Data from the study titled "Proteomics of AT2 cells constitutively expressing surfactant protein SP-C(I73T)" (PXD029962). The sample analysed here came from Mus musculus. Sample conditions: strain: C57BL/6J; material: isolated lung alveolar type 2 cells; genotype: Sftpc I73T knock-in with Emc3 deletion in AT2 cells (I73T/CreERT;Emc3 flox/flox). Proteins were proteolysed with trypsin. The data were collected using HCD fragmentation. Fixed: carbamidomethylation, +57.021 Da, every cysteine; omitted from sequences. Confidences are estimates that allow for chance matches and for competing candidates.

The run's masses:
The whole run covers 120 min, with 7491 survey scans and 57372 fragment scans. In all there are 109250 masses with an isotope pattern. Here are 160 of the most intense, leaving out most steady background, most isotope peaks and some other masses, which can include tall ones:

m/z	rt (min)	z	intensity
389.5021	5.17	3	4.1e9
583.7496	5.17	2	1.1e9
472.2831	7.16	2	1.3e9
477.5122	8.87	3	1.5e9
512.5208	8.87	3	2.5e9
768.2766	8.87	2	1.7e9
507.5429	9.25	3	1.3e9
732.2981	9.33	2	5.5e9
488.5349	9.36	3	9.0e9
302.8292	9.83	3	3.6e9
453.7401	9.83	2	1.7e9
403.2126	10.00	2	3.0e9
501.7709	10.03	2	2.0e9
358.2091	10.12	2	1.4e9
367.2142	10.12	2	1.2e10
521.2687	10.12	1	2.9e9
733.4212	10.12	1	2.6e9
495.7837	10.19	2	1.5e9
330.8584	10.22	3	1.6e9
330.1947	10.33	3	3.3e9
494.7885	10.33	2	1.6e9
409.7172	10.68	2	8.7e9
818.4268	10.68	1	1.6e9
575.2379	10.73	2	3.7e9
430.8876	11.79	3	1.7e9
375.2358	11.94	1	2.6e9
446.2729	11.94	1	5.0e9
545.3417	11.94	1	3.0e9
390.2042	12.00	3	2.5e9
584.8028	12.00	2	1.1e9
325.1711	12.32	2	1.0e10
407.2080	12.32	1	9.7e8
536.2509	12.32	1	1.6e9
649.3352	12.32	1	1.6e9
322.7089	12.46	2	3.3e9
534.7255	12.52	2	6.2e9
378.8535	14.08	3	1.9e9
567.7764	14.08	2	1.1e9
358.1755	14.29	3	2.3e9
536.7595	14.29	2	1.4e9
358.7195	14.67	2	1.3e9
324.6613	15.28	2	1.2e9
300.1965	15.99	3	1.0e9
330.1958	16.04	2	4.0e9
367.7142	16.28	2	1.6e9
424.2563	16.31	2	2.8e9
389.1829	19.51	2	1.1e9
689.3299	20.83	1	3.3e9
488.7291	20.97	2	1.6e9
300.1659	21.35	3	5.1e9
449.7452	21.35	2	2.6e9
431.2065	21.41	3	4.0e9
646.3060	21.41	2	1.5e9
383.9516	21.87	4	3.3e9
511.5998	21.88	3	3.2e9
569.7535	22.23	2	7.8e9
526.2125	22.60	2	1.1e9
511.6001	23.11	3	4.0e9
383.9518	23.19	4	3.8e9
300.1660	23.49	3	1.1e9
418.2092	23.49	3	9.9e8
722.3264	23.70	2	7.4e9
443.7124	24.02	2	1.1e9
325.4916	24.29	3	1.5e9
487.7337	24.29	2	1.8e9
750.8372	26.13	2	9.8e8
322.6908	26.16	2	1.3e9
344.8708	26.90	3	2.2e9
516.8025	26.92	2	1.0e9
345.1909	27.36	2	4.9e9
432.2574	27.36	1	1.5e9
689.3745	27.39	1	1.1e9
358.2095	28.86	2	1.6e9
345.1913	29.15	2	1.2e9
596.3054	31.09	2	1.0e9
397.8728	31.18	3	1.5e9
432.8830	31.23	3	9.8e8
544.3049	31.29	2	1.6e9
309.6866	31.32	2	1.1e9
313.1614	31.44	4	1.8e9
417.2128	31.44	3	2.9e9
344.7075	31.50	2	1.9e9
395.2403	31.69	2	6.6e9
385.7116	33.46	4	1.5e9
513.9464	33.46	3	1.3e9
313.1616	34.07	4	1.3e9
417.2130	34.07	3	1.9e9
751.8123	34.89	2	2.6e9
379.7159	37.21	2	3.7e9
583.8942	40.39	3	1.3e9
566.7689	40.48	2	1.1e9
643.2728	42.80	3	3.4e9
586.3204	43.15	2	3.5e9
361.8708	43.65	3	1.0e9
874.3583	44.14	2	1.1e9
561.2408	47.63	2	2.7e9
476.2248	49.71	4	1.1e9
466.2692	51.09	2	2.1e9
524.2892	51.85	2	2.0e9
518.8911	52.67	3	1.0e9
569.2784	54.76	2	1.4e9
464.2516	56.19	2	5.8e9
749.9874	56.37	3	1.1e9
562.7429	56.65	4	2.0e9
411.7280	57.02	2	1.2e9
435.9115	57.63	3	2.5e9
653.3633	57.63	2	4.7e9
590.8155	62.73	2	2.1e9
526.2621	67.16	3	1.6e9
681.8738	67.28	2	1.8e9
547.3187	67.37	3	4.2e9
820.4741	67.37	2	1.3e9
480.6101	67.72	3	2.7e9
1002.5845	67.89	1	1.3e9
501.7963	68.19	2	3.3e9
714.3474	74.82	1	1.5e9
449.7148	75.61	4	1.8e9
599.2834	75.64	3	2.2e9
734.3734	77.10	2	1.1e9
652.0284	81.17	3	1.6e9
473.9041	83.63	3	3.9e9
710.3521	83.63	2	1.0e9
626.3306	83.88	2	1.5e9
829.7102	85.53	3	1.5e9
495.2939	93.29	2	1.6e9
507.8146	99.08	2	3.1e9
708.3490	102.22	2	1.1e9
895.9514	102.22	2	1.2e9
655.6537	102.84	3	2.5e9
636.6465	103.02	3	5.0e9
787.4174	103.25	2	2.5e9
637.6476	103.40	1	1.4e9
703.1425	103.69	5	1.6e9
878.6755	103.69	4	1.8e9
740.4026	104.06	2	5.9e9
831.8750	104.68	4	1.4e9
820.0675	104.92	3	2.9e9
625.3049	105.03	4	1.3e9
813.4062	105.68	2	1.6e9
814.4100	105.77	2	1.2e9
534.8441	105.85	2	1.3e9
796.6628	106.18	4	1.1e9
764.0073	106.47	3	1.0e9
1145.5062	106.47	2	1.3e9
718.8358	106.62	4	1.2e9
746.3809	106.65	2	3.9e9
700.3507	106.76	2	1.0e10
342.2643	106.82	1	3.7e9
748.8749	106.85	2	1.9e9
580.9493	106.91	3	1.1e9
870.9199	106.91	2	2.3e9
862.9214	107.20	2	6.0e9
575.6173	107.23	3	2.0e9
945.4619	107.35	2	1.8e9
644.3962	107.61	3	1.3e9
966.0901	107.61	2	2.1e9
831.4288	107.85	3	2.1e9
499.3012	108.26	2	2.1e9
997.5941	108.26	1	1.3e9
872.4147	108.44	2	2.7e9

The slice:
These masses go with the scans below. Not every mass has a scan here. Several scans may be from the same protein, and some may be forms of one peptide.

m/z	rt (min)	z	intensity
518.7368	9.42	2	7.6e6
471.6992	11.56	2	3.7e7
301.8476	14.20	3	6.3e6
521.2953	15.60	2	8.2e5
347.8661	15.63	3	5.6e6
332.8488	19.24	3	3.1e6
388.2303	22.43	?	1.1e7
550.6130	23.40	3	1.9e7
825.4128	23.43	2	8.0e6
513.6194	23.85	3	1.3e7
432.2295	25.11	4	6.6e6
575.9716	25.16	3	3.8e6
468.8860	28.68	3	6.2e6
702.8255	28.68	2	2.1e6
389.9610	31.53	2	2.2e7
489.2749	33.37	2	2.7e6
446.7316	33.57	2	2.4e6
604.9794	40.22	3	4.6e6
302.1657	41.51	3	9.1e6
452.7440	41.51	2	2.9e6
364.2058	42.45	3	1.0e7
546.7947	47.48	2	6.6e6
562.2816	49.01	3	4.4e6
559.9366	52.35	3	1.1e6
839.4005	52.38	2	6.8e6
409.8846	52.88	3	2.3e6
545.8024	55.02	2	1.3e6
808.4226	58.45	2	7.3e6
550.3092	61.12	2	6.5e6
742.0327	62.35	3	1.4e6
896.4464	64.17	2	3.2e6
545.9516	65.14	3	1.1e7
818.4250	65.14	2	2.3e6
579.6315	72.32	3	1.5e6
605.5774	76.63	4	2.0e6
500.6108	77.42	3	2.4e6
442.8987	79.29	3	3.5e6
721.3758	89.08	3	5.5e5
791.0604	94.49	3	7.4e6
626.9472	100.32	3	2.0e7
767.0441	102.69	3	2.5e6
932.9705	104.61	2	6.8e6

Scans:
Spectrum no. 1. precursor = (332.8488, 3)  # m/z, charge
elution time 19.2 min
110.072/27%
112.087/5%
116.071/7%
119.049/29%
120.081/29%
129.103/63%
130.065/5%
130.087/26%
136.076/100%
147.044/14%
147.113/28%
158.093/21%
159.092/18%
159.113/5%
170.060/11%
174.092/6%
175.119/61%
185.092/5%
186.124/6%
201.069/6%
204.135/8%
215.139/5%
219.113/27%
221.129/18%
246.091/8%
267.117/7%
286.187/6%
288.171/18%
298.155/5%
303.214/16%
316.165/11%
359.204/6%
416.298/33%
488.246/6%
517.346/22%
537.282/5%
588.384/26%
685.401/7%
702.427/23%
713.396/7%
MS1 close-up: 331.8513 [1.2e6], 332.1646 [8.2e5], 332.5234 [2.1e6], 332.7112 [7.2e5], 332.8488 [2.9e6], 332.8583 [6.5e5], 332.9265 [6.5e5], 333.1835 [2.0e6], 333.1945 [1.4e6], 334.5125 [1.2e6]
Leading candidate: YMNATLKR (prob. 99%)
Fragment assignments:
* 112.087 = imm(R-NH3)
* 136.076 = imm(Y)
* 158.093 = y1-NH3
* 175.119 = y1
* 215.139 = int(TL)
* 246.091 = int(MN)
* 267.117 = a2
* 286.187 = y2-NH3
* 303.214 = y2
* 416.298 = y3
* 517.346 = y4
* 588.384 = y5
* 685.401 = y6-NH3
* 702.427 = y6

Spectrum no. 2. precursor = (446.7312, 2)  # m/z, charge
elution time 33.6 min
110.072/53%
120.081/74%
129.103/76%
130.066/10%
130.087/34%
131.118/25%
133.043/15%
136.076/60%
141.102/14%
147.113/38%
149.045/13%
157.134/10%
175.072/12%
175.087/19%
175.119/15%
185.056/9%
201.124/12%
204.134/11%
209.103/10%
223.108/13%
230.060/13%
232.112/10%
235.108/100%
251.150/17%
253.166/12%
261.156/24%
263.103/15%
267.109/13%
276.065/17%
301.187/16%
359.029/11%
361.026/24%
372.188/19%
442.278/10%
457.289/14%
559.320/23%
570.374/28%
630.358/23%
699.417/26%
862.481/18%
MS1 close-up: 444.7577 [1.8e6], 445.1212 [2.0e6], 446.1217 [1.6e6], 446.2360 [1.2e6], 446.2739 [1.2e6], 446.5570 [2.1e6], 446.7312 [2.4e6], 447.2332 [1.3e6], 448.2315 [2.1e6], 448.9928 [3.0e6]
Leading candidate: DFAGIQGGK (prob. 99%)
Fragment assignments:
* 120.081 = imm(F)
* 129.103 = y1-H2O
* 130.087 = y1-NH3
* 147.113 = y1
* 204.134 = y2
* 235.108 = a2
* 261.156 = y3
* 263.103 = b2
* 372.188 = y4-NH3
* 559.320 = y6
* 630.358 = y7
Likely interfering peptide: LCDSYEIRPGK (3+, m/z 446.56): y3 301.187, y4 457.289, y5 570.374, y6 699.417, y7 862.481

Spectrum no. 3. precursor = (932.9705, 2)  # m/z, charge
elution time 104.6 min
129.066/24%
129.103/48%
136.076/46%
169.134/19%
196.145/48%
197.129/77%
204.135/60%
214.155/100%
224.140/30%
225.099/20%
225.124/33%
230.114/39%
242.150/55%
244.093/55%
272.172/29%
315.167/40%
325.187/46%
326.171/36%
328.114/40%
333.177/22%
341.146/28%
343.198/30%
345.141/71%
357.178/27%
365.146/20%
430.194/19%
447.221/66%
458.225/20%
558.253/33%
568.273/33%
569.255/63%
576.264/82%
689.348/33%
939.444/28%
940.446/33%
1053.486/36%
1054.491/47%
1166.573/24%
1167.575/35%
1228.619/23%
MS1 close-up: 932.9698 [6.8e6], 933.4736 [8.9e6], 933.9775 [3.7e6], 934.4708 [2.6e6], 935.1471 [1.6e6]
Leading candidate: QLTQDLLNSYIENEGK (prob. 99%)
Fragment assignments:
* 129.103 = y1-H2O
* 136.076 = imm(Y)
* 204.135 = y2
* 214.155 = a2
* 224.140 = b2-H2O
* 225.124 = b2-NH3
* 230.114 = int(TQ)
* 242.150 = b2
* 244.093 = int(QD)
* 315.167 = y3-H2O
* 325.187 = b3-H2O
* 326.171 = b3-NH3
* 333.177 = y3
* 343.198 = b3
* 345.141 = int(TQD)
* 357.178 = int(QDL)
* 365.146 = int(NSY)
* 430.194 = y4-NH3
* 447.221 = y4
* 458.225 = int(LTQD)
* 558.253 = y5-H2O
* 568.273 = b5-H2O
* 569.255 = b5-NH3
* 576.264 = y5
* 689.348 = y6
* 939.444 = y8
* 940.446 = y8 M+1
* 1053.486 = y9
* 1054.491 = y9 M+1
* 1166.573 = y10
* 1167.575 = y10 M+1

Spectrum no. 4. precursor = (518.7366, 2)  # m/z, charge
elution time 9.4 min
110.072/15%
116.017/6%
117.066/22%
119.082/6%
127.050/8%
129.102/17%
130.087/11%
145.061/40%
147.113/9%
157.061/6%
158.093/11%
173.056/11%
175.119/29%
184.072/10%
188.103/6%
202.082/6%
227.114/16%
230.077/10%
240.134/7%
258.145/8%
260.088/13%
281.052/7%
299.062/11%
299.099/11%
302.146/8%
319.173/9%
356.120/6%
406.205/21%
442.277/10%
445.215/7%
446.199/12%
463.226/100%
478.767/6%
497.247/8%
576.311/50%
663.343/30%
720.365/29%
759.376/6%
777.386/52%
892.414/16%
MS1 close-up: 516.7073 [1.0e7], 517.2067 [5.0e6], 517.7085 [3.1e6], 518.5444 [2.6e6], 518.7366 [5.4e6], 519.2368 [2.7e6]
Leading candidate: SGDGGSLGSGSR (prob. 99%)
Fragment assignments:
* 117.066 = a2
* 127.050 = b2-H2O
* 145.061 = b2
* 158.093 = y1-NH3
* 173.056 = int(GD)
* 175.119 = y1
* 184.072 = int(GGS-H2O)
* 202.082 = int(GGS)
* 230.077 = int(GDG)
* 240.134 = int(GSL-H2O)
* 258.145 = int(GSL)
* 260.088 = b3
* 299.099 = b4-H2O
* 302.146 = y3-NH3
* 319.173 = y3
* 356.120 = b5-H2O
* 406.205 = y4
* 445.215 = y5-H2O
* 446.199 = y5-NH3
* 463.226 = y5
* 576.311 = y6
* 663.343 = y7
* 720.365 = y8
* 759.376 = y9-H2O
* 777.386 = y9
* 892.414 = y10

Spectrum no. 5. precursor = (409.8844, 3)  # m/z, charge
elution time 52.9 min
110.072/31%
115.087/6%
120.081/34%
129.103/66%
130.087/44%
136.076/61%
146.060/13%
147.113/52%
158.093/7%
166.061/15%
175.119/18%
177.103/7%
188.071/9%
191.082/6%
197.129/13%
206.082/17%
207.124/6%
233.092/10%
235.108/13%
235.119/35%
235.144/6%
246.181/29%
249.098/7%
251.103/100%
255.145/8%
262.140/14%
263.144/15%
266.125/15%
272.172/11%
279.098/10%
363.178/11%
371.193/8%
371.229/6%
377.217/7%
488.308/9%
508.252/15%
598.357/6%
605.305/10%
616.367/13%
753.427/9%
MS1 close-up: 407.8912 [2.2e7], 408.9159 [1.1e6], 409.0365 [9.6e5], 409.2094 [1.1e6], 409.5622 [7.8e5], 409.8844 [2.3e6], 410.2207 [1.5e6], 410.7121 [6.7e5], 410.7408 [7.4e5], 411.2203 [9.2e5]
Leading candidate: DYVPHQLEVK (prob. 99%)
Fragment assignments:
* 110.072 = imm(H)
* 129.103 = y1-H2O
* 130.087 = y1-NH3
* 136.076 = imm(Y)
* 147.113 = y1
* 197.129 = int(VP)
* 207.124 = int(PH-CO)
* 235.119 = int(PH)
* 246.181 = y2
* 251.103 = a2
* 266.125 = int(HQ)
* 279.098 = b2
* 363.178 = int(PHQ)
* 371.193 = int(QLE)
* 377.217 = y6++
* 488.308 = y4
* 508.252 = int(HQLE)
* 598.357 = y5-H2O
* 605.305 = int(PHQLE)
* 616.367 = y5
* 753.427 = y6

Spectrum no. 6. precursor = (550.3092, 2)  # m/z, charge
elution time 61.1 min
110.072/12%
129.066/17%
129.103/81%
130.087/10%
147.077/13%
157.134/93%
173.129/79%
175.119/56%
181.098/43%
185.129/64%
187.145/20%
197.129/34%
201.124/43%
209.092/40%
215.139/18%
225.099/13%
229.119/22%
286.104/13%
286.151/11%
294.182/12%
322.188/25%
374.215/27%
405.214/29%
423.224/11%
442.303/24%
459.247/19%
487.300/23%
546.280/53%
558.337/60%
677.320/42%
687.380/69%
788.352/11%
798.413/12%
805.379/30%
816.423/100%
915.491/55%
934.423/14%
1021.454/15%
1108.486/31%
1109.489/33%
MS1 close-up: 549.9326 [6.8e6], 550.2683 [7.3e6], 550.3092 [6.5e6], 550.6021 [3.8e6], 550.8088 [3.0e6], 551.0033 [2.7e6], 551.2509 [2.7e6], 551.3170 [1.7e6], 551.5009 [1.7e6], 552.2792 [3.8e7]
Leading candidate: ALVEEALAQR (prob. 99%)
Fragment assignments:
* 157.134 = a2
* 175.119 = y1
* 185.129 = b2
* 201.124 = int(VE-CO)
* 229.119 = int(VE)
* 286.151 = y2-NH3
* 374.215 = y3
* 487.300 = y4
* 558.337 = y5
* 687.380 = y6
* 798.413 = y7-H2O
* 816.423 = y7
* 915.491 = y8
Likely interfering peptide: EPITVSSEQMSHFR (3+, m/z 549.93): y2 322.188, y3 459.247, y4 546.280, y5 677.320, y6 805.379, y7 934.423, y8 1021.454, y9 1108.486

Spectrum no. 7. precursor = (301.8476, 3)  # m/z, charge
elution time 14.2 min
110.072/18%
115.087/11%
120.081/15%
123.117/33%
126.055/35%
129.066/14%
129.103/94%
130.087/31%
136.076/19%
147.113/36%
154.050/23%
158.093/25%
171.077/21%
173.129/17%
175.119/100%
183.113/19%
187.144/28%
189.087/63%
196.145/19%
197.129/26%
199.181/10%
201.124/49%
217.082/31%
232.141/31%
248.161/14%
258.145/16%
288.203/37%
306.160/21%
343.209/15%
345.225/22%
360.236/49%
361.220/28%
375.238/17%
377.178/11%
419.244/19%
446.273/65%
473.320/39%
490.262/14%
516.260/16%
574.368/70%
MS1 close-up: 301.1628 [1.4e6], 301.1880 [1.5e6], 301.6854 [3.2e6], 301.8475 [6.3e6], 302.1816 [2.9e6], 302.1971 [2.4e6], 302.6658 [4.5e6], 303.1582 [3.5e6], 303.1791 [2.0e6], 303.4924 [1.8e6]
Leading candidate: LSETLGRK (prob. 98%)
Fragment assignments:
* 129.103 = y1-H2O
* 130.087 = y1-NH3
* 147.113 = y1
* 173.129 = a2
* 183.113 = b2-H2O
* 201.124 = b2
* 343.209 = y3-NH3
* 360.236 = y3
* 473.320 = y4
* 574.368 = y5

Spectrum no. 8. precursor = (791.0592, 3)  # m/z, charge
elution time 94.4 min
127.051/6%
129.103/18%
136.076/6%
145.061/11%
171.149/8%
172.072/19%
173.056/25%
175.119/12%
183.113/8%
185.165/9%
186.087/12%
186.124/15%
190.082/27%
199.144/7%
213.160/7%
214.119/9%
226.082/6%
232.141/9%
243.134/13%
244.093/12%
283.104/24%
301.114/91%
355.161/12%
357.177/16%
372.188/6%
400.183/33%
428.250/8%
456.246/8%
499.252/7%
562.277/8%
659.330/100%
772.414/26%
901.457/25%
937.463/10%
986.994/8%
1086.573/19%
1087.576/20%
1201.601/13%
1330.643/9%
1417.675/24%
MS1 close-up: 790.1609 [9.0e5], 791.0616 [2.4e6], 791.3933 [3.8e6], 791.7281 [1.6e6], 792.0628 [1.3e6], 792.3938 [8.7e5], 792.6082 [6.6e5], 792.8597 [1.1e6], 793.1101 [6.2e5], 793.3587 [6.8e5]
Leading candidate: DGQVVLENVSEDGKELPGCLGR (prob. 99%)
Fragment assignments:
* 145.061 = a2
* 171.149 = int(VV-CO)
* 173.056 = b2
* 175.119 = y1
* 185.165 = int(VL-CO)
* 186.087 = int(GQ)
* 186.124 = int(GK)
* 199.144 = int(VV)
* 213.160 = int(VL)
* 214.119 = int(NV)
* 226.082 = int(EN-H2O)
* 232.141 = y2
* 243.134 = int(LE)
* 244.093 = int(EN)
* 283.104 = b3-H2O
* 301.114 = b3
* 357.177 = int(LEN)
* 372.188 = a4
* 400.183 = b4
* 428.250 = int(GKEL)
* 456.246 = int(VLEN)
* 499.252 = b5
* 562.277 = y5
* 659.330 = y6
* 772.414 = y7
* 901.457 = y8
* 937.463 = b9-NH3
* 1086.573 = y10
* 1087.576 = y10 M+1
* 1201.601 = y11
* 1330.643 = y12
* 1417.675 = y13

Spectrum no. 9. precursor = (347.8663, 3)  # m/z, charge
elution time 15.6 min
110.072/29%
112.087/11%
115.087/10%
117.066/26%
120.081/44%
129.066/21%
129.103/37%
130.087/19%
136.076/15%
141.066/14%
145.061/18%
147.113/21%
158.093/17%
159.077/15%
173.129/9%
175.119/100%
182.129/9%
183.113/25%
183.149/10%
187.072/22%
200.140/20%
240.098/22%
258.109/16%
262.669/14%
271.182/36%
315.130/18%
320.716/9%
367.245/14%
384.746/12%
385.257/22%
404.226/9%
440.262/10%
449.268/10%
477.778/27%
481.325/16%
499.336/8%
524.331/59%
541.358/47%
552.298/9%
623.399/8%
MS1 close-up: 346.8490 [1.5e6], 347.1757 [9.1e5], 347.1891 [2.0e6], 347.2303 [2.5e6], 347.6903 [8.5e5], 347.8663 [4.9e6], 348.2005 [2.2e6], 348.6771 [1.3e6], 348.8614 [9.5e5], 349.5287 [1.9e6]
Leading candidate: SGEQVPIRR (prob. 99%)
Fragment assignments:
* 112.087 = imm(R-NH3)
* 117.066 = a2
* 145.061 = b2
* 158.093 = y1-NH3
* 159.077 = int(GE-CO)
* 175.119 = y1
* 187.072 = int(GE)
* 240.098 = int(EQ-H2O)
* 258.109 = int(EQ)
* 262.669 = y4-NH3++
* 271.182 = y4++
* 315.130 = int(GEQ)
* 320.716 = y5++
* 367.245 = int(PIR)
* 384.746 = y6++
* 440.262 = y7-H2O++
* 449.268 = y7++
* 477.778 = y8++
* 524.331 = y4-NH3
* 541.358 = y4
* 623.399 = y5-NH3

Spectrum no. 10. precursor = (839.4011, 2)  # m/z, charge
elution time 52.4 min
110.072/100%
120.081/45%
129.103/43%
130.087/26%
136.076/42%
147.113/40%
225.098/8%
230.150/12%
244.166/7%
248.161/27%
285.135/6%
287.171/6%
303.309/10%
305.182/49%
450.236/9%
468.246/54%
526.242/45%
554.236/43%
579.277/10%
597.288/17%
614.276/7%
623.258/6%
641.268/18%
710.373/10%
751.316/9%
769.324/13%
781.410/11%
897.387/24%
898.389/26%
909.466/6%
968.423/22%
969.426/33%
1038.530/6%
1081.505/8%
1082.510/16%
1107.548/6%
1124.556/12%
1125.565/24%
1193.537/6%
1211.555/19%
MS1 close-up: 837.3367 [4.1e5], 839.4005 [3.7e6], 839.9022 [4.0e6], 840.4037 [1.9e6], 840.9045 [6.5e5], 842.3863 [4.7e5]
Leading candidate: [Gln->pyro-Glu]-QGTFHSQQALEYGTK (prob. 99%)
Fragment assignments:
* 110.072 = imm(H)
* 120.081 = imm(F)
* 129.103 = y1-H2O
* 130.087 = y1-NH3
* 136.076 = imm(Y)
* 147.113 = y1
* 225.098 = int(HS)
* 230.150 = y2-H2O
* 248.161 = y2
* 285.135 = int(FH)
* 287.171 = y3-H2O
* 305.182 = y3
* 450.236 = y4-H2O
* 468.246 = y4
* 526.242 = a5
* 554.236 = b5
* 579.277 = y5-H2O
* 597.288 = y5
* 623.258 = b6-H2O
* 641.268 = b6
* 710.373 = y6
* 751.316 = b7-H2O
* 769.324 = b7
* 781.410 = y7
* 897.387 = b8
* 898.389 = b8 M+1
* 909.466 = y8
* 968.423 = b9
* 1081.505 = b10
* 1124.556 = y10

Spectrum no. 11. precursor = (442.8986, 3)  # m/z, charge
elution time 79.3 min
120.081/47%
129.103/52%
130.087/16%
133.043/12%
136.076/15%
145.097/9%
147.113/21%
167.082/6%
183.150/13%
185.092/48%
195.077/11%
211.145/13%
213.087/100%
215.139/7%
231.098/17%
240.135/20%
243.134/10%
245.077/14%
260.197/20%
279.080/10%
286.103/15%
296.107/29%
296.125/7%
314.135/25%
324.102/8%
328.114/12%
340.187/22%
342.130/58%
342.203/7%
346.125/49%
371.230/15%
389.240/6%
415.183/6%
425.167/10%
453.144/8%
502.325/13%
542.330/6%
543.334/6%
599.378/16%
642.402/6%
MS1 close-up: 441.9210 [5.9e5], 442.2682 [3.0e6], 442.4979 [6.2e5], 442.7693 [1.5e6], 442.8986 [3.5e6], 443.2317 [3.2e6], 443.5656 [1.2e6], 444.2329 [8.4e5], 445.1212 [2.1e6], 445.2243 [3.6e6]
Leading candidate: CYEKFPLELK (prob. 99%)
Fragment assignments:
* 120.081 = imm(F)
* 129.103 = y1-H2O
* 130.087 = y1-NH3
* 133.043 = a1
* 136.076 = imm(Y)
* 147.113 = y1
* 260.197 = y2
* 296.107 = a2
* 324.102 = b2
* 340.187 = int(PLE)
* 371.230 = y3-H2O
* 389.240 = y3
* 453.144 = b3
* 502.325 = y4
* 599.378 = y5

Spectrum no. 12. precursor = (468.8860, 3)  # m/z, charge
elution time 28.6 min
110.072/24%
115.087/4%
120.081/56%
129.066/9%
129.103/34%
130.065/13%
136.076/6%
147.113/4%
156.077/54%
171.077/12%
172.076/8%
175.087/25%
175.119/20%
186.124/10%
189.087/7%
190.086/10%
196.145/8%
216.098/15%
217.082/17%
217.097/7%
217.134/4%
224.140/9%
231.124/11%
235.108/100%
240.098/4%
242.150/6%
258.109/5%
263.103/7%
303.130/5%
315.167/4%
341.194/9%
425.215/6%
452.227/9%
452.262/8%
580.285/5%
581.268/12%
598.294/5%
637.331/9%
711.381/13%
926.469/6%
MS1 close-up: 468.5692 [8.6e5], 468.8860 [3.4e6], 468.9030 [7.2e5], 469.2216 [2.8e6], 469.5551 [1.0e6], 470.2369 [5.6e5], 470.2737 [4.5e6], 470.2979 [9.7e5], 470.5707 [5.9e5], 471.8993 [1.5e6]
Leading candidate: DFTDSQLQEGKH (prob. 99%)
Fragment assignments:
* 110.072 = imm(H)
* 120.081 = imm(F)
* 156.077 = y1
* 186.124 = int(GK)
* 189.087 = int(TD-CO)
* 216.098 = int(SQ)
* 217.082 = int(TD)
* 235.108 = a2
* 240.098 = int(QE-H2O)
* 242.150 = int(QL)
* 258.109 = int(QE)
* 263.103 = b2
* 315.167 = int(EGK)
* 341.194 = y3
* 452.227 = y4-H2O
* 580.285 = y5-H2O
* 581.268 = y5-NH3
* 598.294 = y5
* 711.381 = y6
* 926.469 = y8

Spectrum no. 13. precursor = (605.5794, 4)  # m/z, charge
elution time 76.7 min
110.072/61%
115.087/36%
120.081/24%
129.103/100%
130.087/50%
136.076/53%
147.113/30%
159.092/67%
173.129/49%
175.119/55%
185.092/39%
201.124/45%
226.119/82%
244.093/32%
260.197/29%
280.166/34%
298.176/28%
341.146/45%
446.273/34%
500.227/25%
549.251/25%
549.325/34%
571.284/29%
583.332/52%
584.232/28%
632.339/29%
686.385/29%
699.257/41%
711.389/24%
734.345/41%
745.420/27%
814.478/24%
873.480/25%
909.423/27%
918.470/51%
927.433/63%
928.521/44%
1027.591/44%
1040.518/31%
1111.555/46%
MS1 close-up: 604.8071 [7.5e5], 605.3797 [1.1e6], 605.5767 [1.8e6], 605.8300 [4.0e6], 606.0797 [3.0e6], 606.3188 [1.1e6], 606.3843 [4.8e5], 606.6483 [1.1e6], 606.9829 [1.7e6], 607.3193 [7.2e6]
Leading candidate: LGLPQDQDDPSLLVNKHTSTLK (prob. 90%)
Fragment assignments:
* 110.072 = imm(H)
* 129.103 = y1-H2O
* 130.087 = y1-NH3
* 147.113 = y1
* 260.197 = y2
* 280.166 = int(PSL-H2O)
* 298.176 = int(PSL)
* 341.146 = int(PQD)
* 549.325 = y5
* 584.232 = int(PQDQD)
* 686.385 = y6
* 699.257 = int(PQDQDD)
* 814.478 = y7
* 928.521 = y8
* 1027.591 = y9

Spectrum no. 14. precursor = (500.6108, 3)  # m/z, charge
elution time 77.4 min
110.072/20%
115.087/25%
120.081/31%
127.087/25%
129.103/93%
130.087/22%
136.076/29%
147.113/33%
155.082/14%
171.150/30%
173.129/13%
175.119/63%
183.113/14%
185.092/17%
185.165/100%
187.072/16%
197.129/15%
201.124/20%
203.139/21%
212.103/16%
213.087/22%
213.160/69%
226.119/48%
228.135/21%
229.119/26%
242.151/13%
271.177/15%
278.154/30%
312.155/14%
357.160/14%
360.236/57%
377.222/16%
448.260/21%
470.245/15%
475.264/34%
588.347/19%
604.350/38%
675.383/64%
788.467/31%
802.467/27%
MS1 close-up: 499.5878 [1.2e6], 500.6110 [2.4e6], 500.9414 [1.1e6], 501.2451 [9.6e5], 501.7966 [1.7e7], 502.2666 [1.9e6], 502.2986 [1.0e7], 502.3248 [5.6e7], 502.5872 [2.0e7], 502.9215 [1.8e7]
Leading candidate: VLVETEGPAGVAVMK (prob. 99%)
Fragment assignments:
* 129.103 = y1-H2O
* 130.087 = y1-NH3
* 147.113 = y1
* 185.165 = a2
* 213.160 = b2
* 226.119 = int(GPA)
* 228.135 = int(AGV)
* 278.154 = y2
* 377.222 = y3
* 448.260 = y4
* 604.350 = y6
* 675.383 = y7

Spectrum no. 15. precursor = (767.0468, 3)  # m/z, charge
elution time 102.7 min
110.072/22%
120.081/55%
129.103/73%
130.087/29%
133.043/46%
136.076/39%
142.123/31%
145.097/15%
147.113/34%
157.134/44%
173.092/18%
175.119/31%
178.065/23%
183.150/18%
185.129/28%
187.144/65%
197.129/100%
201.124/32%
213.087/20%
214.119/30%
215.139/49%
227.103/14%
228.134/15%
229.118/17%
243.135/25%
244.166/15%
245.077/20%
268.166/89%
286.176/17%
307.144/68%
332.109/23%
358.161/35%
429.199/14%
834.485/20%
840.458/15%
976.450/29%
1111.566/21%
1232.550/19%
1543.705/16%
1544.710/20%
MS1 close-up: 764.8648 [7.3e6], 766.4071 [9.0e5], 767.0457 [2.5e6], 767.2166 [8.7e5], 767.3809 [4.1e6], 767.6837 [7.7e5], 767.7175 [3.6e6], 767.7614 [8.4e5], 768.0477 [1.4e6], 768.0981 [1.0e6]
Leading candidate: ITALEDISTEDGDRLYSLCK (prob. 90%)
Fragment assignments:
* 129.103 = y1-H2O
* 130.087 = y1-NH3
* 133.043 = imm(C(cam))
* 136.076 = imm(Y)
* 145.097 = int(TA-CO)
* 147.113 = y1
* 157.134 = int(AL-CO)
* 173.092 = int(TA)
* 185.129 = int(AL)
* 187.144 = a2
* 197.129 = b2-H2O
* 201.124 = int(IS)
* 215.139 = b2
* 229.118 = int(DI)
* 243.135 = int(LE)
* 245.077 = int(ED)
* 268.166 = b3-H2O
* 286.176 = b3
* 307.144 = y2
* 358.161 = int(LED)
* 429.199 = int(ALED)
* 1111.566 = y9
* 1543.705 = y13
* 1544.710 = y13 M+1

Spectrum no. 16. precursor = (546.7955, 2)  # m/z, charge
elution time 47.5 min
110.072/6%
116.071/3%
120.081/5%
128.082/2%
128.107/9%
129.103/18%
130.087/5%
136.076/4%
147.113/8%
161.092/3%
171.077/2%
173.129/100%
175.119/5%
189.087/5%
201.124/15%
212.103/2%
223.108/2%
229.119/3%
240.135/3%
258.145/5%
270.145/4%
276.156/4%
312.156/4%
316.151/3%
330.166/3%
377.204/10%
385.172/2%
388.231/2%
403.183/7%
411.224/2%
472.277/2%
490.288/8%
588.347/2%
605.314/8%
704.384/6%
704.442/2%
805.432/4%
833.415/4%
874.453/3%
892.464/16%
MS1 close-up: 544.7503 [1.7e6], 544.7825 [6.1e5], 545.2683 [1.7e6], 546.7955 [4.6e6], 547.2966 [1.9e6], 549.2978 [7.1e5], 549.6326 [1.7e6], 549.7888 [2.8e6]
Leading candidate: SISTVDLTEK (prob. 99%)
Fragment assignments:
* 129.103 = y1-H2O
* 130.087 = y1-NH3
* 147.113 = y1
* 161.092 = int(ST-CO)
* 171.077 = int(ST-H2O)
* 173.129 = a2
* 189.087 = int(ST)
* 201.124 = b2
* 229.119 = int(DL)
* 258.145 = y2-H2O
* 270.145 = b3-H2O
* 276.156 = y2
* 312.156 = int(DLT-H2O)
* 316.151 = int(TVD)
* 330.166 = int(DLT)
* 377.204 = y3
* 403.183 = int(STVD)
* 472.277 = y4-H2O
* 490.288 = y4
* 605.314 = y5
* 704.384 = y6
* 805.432 = y7
* 874.453 = y8-H2O
* 892.464 = y8

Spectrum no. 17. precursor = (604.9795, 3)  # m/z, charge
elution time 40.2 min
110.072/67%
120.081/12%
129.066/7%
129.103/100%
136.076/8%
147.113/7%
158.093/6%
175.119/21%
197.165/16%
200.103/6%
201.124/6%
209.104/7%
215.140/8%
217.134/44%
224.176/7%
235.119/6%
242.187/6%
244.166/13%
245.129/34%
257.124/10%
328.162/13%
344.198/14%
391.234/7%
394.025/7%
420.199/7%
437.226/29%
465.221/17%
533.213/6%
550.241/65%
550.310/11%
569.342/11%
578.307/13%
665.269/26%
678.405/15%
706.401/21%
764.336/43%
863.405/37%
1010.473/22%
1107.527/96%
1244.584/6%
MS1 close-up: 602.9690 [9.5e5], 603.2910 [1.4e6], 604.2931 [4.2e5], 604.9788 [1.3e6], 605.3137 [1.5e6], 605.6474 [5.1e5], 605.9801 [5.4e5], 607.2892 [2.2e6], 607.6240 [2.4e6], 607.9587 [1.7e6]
Leading candidate: KLGAQAHPFVVDCSQR (prob. 99%)
Fragment assignments:
* 110.072 = imm(H)
* 120.081 = imm(F)
* 129.066 = int(GA)
* 158.093 = y1-NH3
* 175.119 = y1
* 200.103 = int(AQ)
* 209.104 = int(AH)
* 217.134 = int(PF-CO)
* 224.176 = b2-H2O
* 235.119 = int(HP)
* 242.187 = b2
* 245.129 = int(PF)
* 257.124 = int(GAQ)
* 328.162 = int(GAQA)
* 344.198 = int(PFV)
* 533.213 = y4-NH3
* 550.241 = y4
* 569.342 = b6
* 665.269 = y5
* 678.405 = a7
* 706.401 = b7
* 764.336 = y6
* 863.405 = y7
* 1010.473 = y8
* 1107.527 = y9
* 1244.584 = y10

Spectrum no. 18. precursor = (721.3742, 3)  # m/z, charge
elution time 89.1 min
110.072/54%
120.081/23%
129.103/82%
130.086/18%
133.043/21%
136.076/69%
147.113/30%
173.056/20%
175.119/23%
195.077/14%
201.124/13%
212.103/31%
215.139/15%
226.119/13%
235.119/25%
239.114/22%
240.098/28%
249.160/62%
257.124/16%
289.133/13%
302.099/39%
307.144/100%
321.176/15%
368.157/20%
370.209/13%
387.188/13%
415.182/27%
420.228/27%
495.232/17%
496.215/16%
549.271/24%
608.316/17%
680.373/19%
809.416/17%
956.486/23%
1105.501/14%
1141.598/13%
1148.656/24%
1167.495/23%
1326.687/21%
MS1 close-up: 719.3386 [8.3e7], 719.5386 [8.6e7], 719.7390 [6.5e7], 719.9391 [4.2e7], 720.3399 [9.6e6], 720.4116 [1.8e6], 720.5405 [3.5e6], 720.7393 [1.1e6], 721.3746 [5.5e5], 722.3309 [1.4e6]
Leading candidate: QQQQIPNPSGKFEGLSTFR (prob. 90%)
Fragment assignments:
* 120.081 = imm(F)
* 175.119 = y1
* 239.114 = b2-H2O
* 240.098 = b2-NH3
* 257.124 = b2
* 368.157 = b3-NH3
* 370.209 = int(QQI)
* 387.188 = int(EGLS)
* 495.232 = b4-H2O
* 496.215 = b4-NH3
* 608.316 = b5-H2O
* 680.373 = y6
* 809.416 = y7
* 956.486 = y8
* 1141.598 = y10

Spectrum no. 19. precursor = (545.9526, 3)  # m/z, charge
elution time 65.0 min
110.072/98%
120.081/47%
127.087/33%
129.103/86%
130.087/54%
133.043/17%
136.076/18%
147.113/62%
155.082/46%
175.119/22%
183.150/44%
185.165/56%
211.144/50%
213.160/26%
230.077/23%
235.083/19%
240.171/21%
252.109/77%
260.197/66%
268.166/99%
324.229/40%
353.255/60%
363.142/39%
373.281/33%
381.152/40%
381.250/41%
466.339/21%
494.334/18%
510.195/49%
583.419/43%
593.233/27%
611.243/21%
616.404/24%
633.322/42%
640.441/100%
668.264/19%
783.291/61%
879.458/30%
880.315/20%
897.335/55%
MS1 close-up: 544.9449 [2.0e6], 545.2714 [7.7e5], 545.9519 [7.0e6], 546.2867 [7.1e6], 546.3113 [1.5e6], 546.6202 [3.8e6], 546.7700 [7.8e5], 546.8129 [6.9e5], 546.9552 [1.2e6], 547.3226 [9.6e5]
Leading candidate: HNEETGDNVGPLIIK (prob. 99%)
Fragment assignments:
* 110.072 = imm(H)
* 127.087 = int(GP-CO)
* 129.103 = y1-H2O
* 130.087 = y1-NH3
* 147.113 = y1
* 155.082 = int(GP)
* 183.150 = int(PL-CO)
* 211.144 = int(PL)
* 230.077 = int(DN)
* 235.083 = b2-NH3
* 252.109 = b2
* 260.197 = y2
* 268.166 = int(GPL)
* 324.229 = int(PLI)
* 363.142 = b3-H2O
* 373.281 = y3
* 381.152 = b3
* 381.250 = int(GPLI)
* 510.195 = b4
* 583.419 = y5
* 593.233 = b5-H2O
* 611.243 = b5
* 640.441 = y6
* 668.264 = b6
* 783.291 = b7
* 880.315 = b8-NH3
* 897.335 = b8

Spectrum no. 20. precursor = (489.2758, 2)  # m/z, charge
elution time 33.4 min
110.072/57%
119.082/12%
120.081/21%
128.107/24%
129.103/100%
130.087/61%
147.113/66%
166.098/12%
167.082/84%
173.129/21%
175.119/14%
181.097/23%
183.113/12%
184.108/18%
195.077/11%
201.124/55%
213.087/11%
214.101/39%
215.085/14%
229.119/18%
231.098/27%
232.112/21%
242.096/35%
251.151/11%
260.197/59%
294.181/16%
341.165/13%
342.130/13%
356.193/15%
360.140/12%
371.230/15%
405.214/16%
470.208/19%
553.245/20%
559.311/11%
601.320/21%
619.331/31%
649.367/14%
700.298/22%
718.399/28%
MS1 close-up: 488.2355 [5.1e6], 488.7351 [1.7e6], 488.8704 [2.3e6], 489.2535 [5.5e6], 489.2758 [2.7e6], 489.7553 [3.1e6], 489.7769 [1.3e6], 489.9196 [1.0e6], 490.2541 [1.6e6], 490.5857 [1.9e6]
Leading candidate: VTQNIQFK (prob. 98%)
Fragment assignments:
* 120.081 = imm(F)
* 129.103 = y1-H2O
* 130.087 = y1-NH3
* 147.113 = y1
* 173.129 = a2
* 183.113 = b2-H2O
* 201.124 = b2
* 294.181 = y2
* 356.193 = int(QNI)
* 405.214 = y3-NH3
* 649.367 = y5

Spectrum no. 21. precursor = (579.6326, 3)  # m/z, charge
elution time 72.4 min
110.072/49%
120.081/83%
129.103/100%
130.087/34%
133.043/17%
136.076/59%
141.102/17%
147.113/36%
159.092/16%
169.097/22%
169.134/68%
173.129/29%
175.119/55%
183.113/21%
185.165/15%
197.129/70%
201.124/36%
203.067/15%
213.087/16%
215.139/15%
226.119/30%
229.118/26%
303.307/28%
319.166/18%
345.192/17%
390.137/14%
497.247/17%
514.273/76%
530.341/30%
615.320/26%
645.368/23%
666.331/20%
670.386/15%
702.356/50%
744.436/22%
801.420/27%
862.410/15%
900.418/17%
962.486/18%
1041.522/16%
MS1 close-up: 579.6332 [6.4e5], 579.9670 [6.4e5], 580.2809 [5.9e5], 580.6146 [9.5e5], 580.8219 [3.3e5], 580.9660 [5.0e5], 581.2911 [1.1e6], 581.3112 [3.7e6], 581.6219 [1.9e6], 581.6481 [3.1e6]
Leading candidate: [Gln->pyro-Glu]-QLLDSGVCHVDKLNR (prob. 90%)
Fragment assignments:
* 110.072 = imm(H)
* 133.043 = imm(C(cam))
* 175.119 = y1
* 197.129 = a2
* 530.341 = y4
* 645.368 = y5
* 744.436 = y6
* 1041.522 = y8

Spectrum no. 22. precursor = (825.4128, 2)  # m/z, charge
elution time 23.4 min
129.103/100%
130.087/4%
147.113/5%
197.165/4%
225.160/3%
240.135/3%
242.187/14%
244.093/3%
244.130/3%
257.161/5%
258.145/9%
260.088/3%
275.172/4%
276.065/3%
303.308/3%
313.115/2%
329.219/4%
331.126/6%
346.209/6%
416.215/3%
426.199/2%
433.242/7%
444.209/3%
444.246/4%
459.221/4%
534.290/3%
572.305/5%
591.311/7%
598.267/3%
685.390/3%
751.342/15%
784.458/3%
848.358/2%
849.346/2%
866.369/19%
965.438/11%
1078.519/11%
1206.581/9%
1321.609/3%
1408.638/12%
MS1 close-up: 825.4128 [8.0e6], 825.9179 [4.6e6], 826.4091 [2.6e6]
Leading candidate: LKSDGALVDCGTSAQK (prob. 99%)
Fragment assignments:
* 129.103 = y1-H2O
* 130.087 = y1-NH3
* 147.113 = y1
* 225.160 = b2-NH3
* 242.187 = b2
* 244.093 = int(DGA)
* 257.161 = y2-H2O
* 258.145 = y2-NH3
* 260.088 = int(SDG)
* 275.172 = y2
* 276.065 = int(DC)
* 329.219 = b3
* 331.126 = int(SDGA)
* 346.209 = y3
* 416.215 = y4-NH3
* 433.242 = y4
* 444.246 = b4
* 534.290 = y5
* 572.305 = b6
* 591.311 = y6
* 685.390 = b7
* 751.342 = y7
* 784.458 = b8
* 848.358 = y8-H2O
* 849.346 = y8-NH3
* 866.369 = y8
* 965.438 = y9
* 1078.519 = y10
* 1206.581 = y12
* 1321.609 = y13
* 1408.638 = y14

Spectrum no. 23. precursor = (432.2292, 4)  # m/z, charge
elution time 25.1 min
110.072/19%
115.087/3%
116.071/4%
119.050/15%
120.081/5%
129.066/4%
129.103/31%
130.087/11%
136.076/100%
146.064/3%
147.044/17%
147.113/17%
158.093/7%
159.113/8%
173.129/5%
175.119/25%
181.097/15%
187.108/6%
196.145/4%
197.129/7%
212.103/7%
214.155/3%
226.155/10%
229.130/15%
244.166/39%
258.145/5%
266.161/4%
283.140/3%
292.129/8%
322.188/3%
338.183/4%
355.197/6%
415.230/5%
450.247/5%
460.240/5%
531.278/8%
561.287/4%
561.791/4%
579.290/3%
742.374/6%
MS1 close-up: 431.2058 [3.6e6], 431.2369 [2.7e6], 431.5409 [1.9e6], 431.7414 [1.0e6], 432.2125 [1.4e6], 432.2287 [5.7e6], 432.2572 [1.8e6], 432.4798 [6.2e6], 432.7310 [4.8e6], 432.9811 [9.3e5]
Leading candidate: YQLSIHKNPNASEPK (prob. 99%)
Fragment assignments:
* 110.072 = imm(H)
* 129.103 = y1-H2O
* 130.087 = y1-NH3
* 136.076 = imm(Y)
* 147.113 = y1
* 187.108 = y3++
* 212.103 = int(NP)
* 226.155 = y2-H2O
* 244.166 = y2
* 266.161 = int(HK)
* 283.140 = int(PNA)
* 292.129 = b2
* 338.183 = int(SIH)
* 355.197 = y3-H2O
* 460.240 = y4
* 531.278 = y5
* 561.287 = y10++
* 561.791 = y10++ M+1

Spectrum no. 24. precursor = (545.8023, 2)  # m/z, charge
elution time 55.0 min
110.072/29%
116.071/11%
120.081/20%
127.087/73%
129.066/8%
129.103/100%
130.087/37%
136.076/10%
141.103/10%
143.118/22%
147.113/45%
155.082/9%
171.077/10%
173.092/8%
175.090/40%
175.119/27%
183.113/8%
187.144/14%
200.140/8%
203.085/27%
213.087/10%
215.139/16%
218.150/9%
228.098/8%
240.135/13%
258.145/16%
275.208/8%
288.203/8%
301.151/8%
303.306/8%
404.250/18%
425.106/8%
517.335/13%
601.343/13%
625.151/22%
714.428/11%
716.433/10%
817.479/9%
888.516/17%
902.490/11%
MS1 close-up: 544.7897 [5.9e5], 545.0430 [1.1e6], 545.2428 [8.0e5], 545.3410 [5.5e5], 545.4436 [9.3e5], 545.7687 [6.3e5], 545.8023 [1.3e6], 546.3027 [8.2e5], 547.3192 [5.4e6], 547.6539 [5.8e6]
Leading candidate: AMATAQLGSLK (prob. 99%)
Fragment assignments:
* 129.103 = y1-H2O
* 130.087 = y1-NH3
* 147.113 = y1
* 175.090 = a2
* 203.085 = b2
* 240.135 = int(LGS-H2O)
* 258.145 = int(LGS)
* 301.151 = int(TAQ)
* 404.250 = y4
* 517.335 = y5
* 716.433 = y7
* 817.479 = y8
* 888.516 = y9

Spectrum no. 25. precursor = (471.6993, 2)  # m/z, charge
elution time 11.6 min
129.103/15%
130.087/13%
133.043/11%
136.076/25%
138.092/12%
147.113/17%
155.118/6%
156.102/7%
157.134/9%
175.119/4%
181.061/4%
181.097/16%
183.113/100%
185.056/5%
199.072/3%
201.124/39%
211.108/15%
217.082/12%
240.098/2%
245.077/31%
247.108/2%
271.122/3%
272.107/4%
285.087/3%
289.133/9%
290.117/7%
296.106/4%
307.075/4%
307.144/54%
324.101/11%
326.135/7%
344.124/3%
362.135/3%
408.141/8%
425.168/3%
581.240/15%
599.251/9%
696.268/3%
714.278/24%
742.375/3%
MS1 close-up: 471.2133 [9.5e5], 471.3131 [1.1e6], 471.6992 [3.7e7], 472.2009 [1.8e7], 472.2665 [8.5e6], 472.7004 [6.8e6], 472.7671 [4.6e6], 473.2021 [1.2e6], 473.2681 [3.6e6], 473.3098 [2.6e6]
Leading candidate: EVDEYCK (prob. 95%)
Fragment assignments:
* 129.103 = y1-H2O
* 130.087 = y1-NH3
* 133.043 = imm(C(cam))
* 136.076 = imm(Y)
* 147.113 = y1
* 201.124 = a2
* 211.108 = b2-H2O
* 217.082 = int(DE-CO)
* 245.077 = int(DE)
* 289.133 = y2-H2O
* 290.117 = y2-NH3
* 296.106 = int(YC-CO)
* 307.144 = y2
* 324.101 = int(YC)
* 326.135 = b3-H2O
* 408.141 = int(DEY)
* 581.240 = y4-H2O
* 599.251 = y4
* 696.268 = y5-H2O
* 714.278 = y5

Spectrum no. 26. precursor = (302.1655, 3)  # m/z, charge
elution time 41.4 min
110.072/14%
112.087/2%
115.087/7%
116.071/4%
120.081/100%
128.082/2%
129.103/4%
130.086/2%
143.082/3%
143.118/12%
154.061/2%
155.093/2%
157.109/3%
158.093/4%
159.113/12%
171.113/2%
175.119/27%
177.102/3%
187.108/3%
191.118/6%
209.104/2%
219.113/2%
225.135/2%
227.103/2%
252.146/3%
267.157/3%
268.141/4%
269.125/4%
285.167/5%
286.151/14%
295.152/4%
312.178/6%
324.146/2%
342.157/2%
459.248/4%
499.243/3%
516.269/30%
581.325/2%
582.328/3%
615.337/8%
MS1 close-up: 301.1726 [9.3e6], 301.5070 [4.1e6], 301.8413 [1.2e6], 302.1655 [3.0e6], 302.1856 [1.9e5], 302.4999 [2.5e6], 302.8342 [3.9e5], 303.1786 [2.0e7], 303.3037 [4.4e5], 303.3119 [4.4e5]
Leading candidate: FAAVGFHR (prob. 99%)
Fragment assignments:
* 110.072 = imm(H)
* 112.087 = imm(R-NH3)
* 115.087 = int(AA-CO)
* 120.081 = imm(F)
* 143.082 = int(AA)
* 143.118 = int(AV-CO)
* 157.109 = y1-H2O
* 158.093 = y1-NH3
* 171.113 = int(AV)
* 175.119 = y1
* 191.118 = a2
* 219.113 = b2
* 295.152 = y2-NH3
* 312.178 = y2
* 342.157 = int(GFH)
* 459.248 = y3
* 499.243 = y4-NH3
* 516.269 = y4
* 615.337 = y5

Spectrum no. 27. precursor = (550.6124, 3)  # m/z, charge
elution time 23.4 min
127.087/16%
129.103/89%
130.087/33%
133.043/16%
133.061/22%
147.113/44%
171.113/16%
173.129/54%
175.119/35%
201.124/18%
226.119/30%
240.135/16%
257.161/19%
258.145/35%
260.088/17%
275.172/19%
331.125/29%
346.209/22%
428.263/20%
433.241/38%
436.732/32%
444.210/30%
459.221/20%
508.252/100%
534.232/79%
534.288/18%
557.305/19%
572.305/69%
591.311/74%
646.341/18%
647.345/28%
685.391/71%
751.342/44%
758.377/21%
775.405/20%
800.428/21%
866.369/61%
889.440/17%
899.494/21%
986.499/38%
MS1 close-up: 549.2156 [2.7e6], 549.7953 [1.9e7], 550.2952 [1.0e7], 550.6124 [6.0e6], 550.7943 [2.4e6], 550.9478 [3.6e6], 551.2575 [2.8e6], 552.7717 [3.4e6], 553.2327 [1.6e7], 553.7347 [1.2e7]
Same neutral mass as scan 22, at another charge and at about the same time. Shared peaks include that scan's y1, y2, y3, y4, y5, y6, y7 and y8.
Leading candidate: LKSDGALVDCGTSAQK (prob. 99%)
Fragment assignments:
* 129.103 = y1-H2O
* 130.087 = y1-NH3
* 133.043 = imm(C(cam))
* 147.113 = y1
* 257.161 = y2-H2O
* 258.145 = y2-NH3
* 260.088 = int(SDG)
* 275.172 = y2
* 331.125 = int(SDGA)
* 346.209 = y3
* 433.241 = y4
* 534.288 = y5
* 572.305 = b6
* 591.311 = y6
* 685.391 = b7
* 751.342 = y7
* 866.369 = y8

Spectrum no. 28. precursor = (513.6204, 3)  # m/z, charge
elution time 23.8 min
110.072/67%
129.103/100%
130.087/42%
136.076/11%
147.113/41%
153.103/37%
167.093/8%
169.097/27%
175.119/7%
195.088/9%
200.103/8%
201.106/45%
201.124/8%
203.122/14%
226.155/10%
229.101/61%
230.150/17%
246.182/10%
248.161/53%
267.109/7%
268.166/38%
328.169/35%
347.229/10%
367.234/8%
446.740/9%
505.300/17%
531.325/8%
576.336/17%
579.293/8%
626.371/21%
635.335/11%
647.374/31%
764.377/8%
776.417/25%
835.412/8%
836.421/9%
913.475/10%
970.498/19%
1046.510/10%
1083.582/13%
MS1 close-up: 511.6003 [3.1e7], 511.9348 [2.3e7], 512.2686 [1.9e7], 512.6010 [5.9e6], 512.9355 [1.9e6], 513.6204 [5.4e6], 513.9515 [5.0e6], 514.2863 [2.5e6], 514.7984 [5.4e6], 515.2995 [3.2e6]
Leading candidate: KPMVLGHEAAGTVTK (prob. 99%)
Fragment assignments:
* 110.072 = imm(H)
* 129.103 = y1-H2O
* 130.087 = y1-NH3
* 147.113 = y1
* 167.093 = int(GH-CO)
* 195.088 = int(GH)
* 200.103 = int(AAG)
* 201.106 = int(PM-CO)
* 201.124 = int(TV)
* 226.155 = b2
* 229.101 = int(PM)
* 230.150 = y2-H2O
* 248.161 = y2
* 267.109 = int(HE)
* 328.169 = int(PMV)
* 347.229 = y3
* 446.740 = b8++
* 505.300 = y5
* 576.336 = y6
* 626.371 = b6
* 635.335 = int(PMVLGH)
* 647.374 = y7
* 776.417 = y8
* 913.475 = y9
* 970.498 = y10
* 1083.582 = y11

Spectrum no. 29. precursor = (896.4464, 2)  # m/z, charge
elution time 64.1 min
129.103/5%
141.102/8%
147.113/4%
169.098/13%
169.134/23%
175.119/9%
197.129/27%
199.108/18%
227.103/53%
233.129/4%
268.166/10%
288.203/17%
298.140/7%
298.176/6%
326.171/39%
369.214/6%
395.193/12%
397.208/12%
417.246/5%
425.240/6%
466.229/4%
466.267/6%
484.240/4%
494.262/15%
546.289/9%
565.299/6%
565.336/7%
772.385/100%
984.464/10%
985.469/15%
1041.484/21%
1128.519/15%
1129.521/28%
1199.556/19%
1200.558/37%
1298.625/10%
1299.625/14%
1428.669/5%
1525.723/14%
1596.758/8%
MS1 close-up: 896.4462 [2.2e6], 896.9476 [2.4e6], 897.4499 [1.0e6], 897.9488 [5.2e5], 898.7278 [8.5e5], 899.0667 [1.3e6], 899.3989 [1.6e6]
Leading candidate: VPAPEVASGPDPEEEIR (prob. 99%)
Fragment assignments:
* 141.102 = int(PA-CO)
* 169.098 = int(PA)
* 169.134 = a2
* 175.119 = y1
* 197.129 = b2
* 199.108 = int(PE-CO)
* 227.103 = int(PE)
* 268.166 = b3
* 288.203 = y2
* 298.140 = int(APE)
* 326.171 = int(PEV)
* 395.193 = int(PAPE)
* 397.208 = int(APEV)
* 417.246 = y3
* 466.267 = a5
* 484.240 = int(PEVAS)
* 494.262 = b5
* 546.289 = y4
* 565.299 = int(PAPEVA)
* 772.385 = y6
* 984.464 = y8
* 1041.484 = y9
* 1128.519 = y10
* 1199.556 = y11
* 1298.625 = y12
* 1299.625 = y12 M+1

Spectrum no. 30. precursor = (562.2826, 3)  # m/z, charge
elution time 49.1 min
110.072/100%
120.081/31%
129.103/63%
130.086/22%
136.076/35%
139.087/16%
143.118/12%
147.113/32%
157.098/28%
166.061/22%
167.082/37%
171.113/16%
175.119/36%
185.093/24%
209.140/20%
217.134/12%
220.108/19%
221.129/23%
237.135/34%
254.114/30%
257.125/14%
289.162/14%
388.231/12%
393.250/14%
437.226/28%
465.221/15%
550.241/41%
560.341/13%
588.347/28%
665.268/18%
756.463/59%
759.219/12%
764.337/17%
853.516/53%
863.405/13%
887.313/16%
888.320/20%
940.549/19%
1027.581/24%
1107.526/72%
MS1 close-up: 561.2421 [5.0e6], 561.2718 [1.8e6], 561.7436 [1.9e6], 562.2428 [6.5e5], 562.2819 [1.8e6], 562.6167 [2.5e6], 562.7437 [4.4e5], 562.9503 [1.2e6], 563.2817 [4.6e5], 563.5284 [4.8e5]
Compared with scan 17, this peptide measures about 128.09 Da lighter. Recurring here: that scan's y1, y4, y5, y6, y7 and y9.
Leading candidate: LGAQAHPFVVDCSQR (prob. 99%)
Fragment assignments:
* 110.072 = imm(H)
* 120.081 = imm(F)
* 143.118 = a2
* 171.113 = b2
* 175.119 = y1
* 257.125 = int(GAQ)
* 550.241 = y4
* 665.268 = y5
* 764.337 = y6
* 863.405 = y7
* 1107.526 = y9

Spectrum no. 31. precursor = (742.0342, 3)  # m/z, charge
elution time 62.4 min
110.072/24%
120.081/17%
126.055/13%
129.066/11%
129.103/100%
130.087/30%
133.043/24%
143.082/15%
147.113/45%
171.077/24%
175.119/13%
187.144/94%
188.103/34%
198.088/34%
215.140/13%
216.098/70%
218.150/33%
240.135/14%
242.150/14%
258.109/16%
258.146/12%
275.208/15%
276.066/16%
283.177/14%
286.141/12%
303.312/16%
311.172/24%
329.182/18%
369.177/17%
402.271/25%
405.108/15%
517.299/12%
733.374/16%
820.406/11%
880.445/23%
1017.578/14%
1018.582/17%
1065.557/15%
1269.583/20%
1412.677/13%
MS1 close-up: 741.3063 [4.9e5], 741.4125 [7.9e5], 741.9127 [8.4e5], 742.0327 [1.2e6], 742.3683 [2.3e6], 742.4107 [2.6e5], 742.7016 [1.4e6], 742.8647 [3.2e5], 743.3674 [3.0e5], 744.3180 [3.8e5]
Leading candidate: NTLQEGVASGSDGKFSEDALAK (prob. 90%)
Fragment assignments:
* 120.081 = imm(F)
* 129.103 = y1-H2O
* 130.087 = y1-NH3
* 147.113 = y1
* 187.144 = int(TL-CO)
* 188.103 = a2
* 198.088 = b2-H2O
* 215.140 = int(TL)
* 216.098 = b2
* 218.150 = y2
* 240.135 = int(VAS-H2O)
* 242.150 = int(LQ)
* 258.109 = int(QE)
* 258.146 = int(VAS)
* 286.141 = int(EGV)
* 311.172 = b3-H2O
* 329.182 = b3
* 402.271 = y4
* 517.299 = y5
* 733.374 = y7
* 880.445 = y8
* 1065.557 = y10

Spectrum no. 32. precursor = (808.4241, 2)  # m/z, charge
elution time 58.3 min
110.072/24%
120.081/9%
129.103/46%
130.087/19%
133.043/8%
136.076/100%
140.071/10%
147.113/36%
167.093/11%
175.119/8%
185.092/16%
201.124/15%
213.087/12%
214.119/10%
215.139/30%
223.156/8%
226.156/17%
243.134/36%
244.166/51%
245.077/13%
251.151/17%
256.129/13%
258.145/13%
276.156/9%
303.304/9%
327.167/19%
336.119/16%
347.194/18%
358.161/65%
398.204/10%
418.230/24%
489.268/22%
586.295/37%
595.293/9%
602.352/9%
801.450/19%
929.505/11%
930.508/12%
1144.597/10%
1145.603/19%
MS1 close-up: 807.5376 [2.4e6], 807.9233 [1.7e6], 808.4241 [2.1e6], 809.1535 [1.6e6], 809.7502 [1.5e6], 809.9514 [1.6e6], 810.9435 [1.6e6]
Leading candidate: IEDLSQQAQLAAAEK as its M+1 isotope (prob. 90%)
Fragment assignments:
* 129.103 = y1-H2O
* 130.087 = y1-NH3
* 147.113 = y1
* 214.119 = int(AAA)
* 215.139 = a2
* 243.134 = b2
* 258.145 = y2-H2O
* 276.156 = y2
* 347.194 = y3
* 358.161 = b3
* 418.230 = y4
* 489.268 = y5
* 602.352 = y6
* 801.450 = y8
* 929.505 = y9
* 930.508 = y9 M+1
* 1144.597 = y11
* 1145.603 = y11 M+1

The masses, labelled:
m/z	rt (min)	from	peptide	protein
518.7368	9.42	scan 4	SGDGGSLGSGSR	Cdv3
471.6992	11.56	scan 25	EVDEYCK	Sord
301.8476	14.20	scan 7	LSETLGRK	Lims1
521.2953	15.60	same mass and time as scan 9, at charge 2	SGEQVPIRR	Enpep
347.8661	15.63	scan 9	SGEQVPIRR	Enpep
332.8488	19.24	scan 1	YMNATLKR	Baiap2l1
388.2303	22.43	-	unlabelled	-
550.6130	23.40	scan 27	LKSDGALVDCGTSAQK	Spr
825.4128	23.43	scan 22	LKSDGALVDCGTSAQK	Spr
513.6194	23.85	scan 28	KPMVLGHEAAGTVTK	Sord
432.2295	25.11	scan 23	YQLSIHKNPNASEPK	Atp1a1
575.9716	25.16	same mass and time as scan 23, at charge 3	YQLSIHKNPNASEPK	Atp1a1
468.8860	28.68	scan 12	DFTDSQLQEGKH	Tagln
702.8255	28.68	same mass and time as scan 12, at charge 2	DFTDSQLQEGKH	Tagln
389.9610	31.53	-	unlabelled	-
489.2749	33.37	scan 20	VTQNIQFK	Saxo2
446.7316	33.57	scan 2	DFAGIQGGK	Sarg
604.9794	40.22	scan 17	KLGAQAHPFVVDCSQR	Hsd17b11
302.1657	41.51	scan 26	FAAVGFHR	Hsd17b11 (or a close relative)
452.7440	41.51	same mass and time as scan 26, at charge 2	FAAVGFHR	Hsd17b11 (or a close relative)
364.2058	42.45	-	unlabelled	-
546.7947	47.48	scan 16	SISTVDLTEK	Baiap2l1
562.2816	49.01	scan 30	LGAQAHPFVVDCSQR	Hsd17b11
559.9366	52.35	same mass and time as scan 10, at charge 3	[Gln->pyro-Glu]-QGTFHSQQALEYGTK	Suclg1
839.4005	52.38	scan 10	[Gln->pyro-Glu]-QGTFHSQQALEYGTK	Suclg1
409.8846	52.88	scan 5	DYVPHQLEVK	Saxo2
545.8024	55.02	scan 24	AMATAQLGSLK	Lrrk2
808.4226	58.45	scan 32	IEDLSQQAQLAAAEK as its M+1 isotope	Naca
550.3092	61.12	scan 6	ALVEEALAQR	Myg1
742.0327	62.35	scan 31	NTLQEGVASGSDGKFSEDALAK	Lrrk2
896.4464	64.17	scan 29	VPAPEVASGPDPEEEIR	Kank2
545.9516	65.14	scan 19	HNEETGDNVGPLIIK	Cisd1
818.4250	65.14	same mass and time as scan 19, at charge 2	HNEETGDNVGPLIIK	Cisd1
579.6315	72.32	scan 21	[Gln->pyro-Glu]-QLLDSGVCHVDKLNR	Kank2
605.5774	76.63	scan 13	LGLPQDQDDPSLLVNKHTSTLK	Sarg
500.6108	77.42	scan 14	VLVETEGPAGVAVMK	Eci1
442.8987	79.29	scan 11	CYEKFPLELK	Lims1
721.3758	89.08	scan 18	QQQQIPNPSGKFEGLSTFR	Saxo2
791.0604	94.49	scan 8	DGQVVLENVSEDGKELPGCLGR	Renbp
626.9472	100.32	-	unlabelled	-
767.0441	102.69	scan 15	ITALEDISTEDGDRLYSLCK	Zw10
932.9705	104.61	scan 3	QLTQDLLNSYIENEGK	Hspa4l

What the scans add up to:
- Scans 1 and 16: 2 peptides of BAR/IMD domain-containing adapter protein 2-like 1 (Baiap2l1, Q9DBJ3). These scans cover residues 114-121 and 419-428 of its 514 residues.
- Scans 2 and 13: 2 peptides of Specifically androgen-regulated gene protein (Sarg, Q8BI29). These scans cover residues 356-377 and 543-551 of its 606 residues.
- Scans 5, 18 and 20: 3 peptides of Stabilizer of axonemal microtubules 2 (Saxo2, Q8BQB6). These scans cover residues 150-159, 202-209 and 298-316 of its 394 residues.
- Scans 7 and 11: 2 peptides of LIM and senescent cell antigen-like-containing domain protein 1 (Lims1, Q99JW4). These scans cover residues 303-312 and 318-325 of its 325 residues.
- Scans 17, 26 and 30: 3 peptides of Estradiol 17-beta-dehydrogenase 11 (Hsd17b11, Q9EQ06). These scans cover residues 82-97 and 190-197 of its 298 residues. 1 of the peptides could also come from a close relative.
- Scans 21 and 29: 2 peptides of KN motif and ankyrin repeat domain-containing protein 2 (Kank2, Q8BX02). These scans cover residues 563-579 and 677-691 of its 843 residues.
- Scans 24 and 31: 2 peptides of Leucine-rich repeat serine/threonine-protein kinase 2 (Lrrk2, Q5S006). These scans cover residues 850-871 and 2457-2467 of its 2527 residues.
- Scans 25 and 28: 2 peptides of Sorbitol dehydrogenase (Sord, Q64442). These scans cover residues 64-78 and 101-107 of its 357 residues.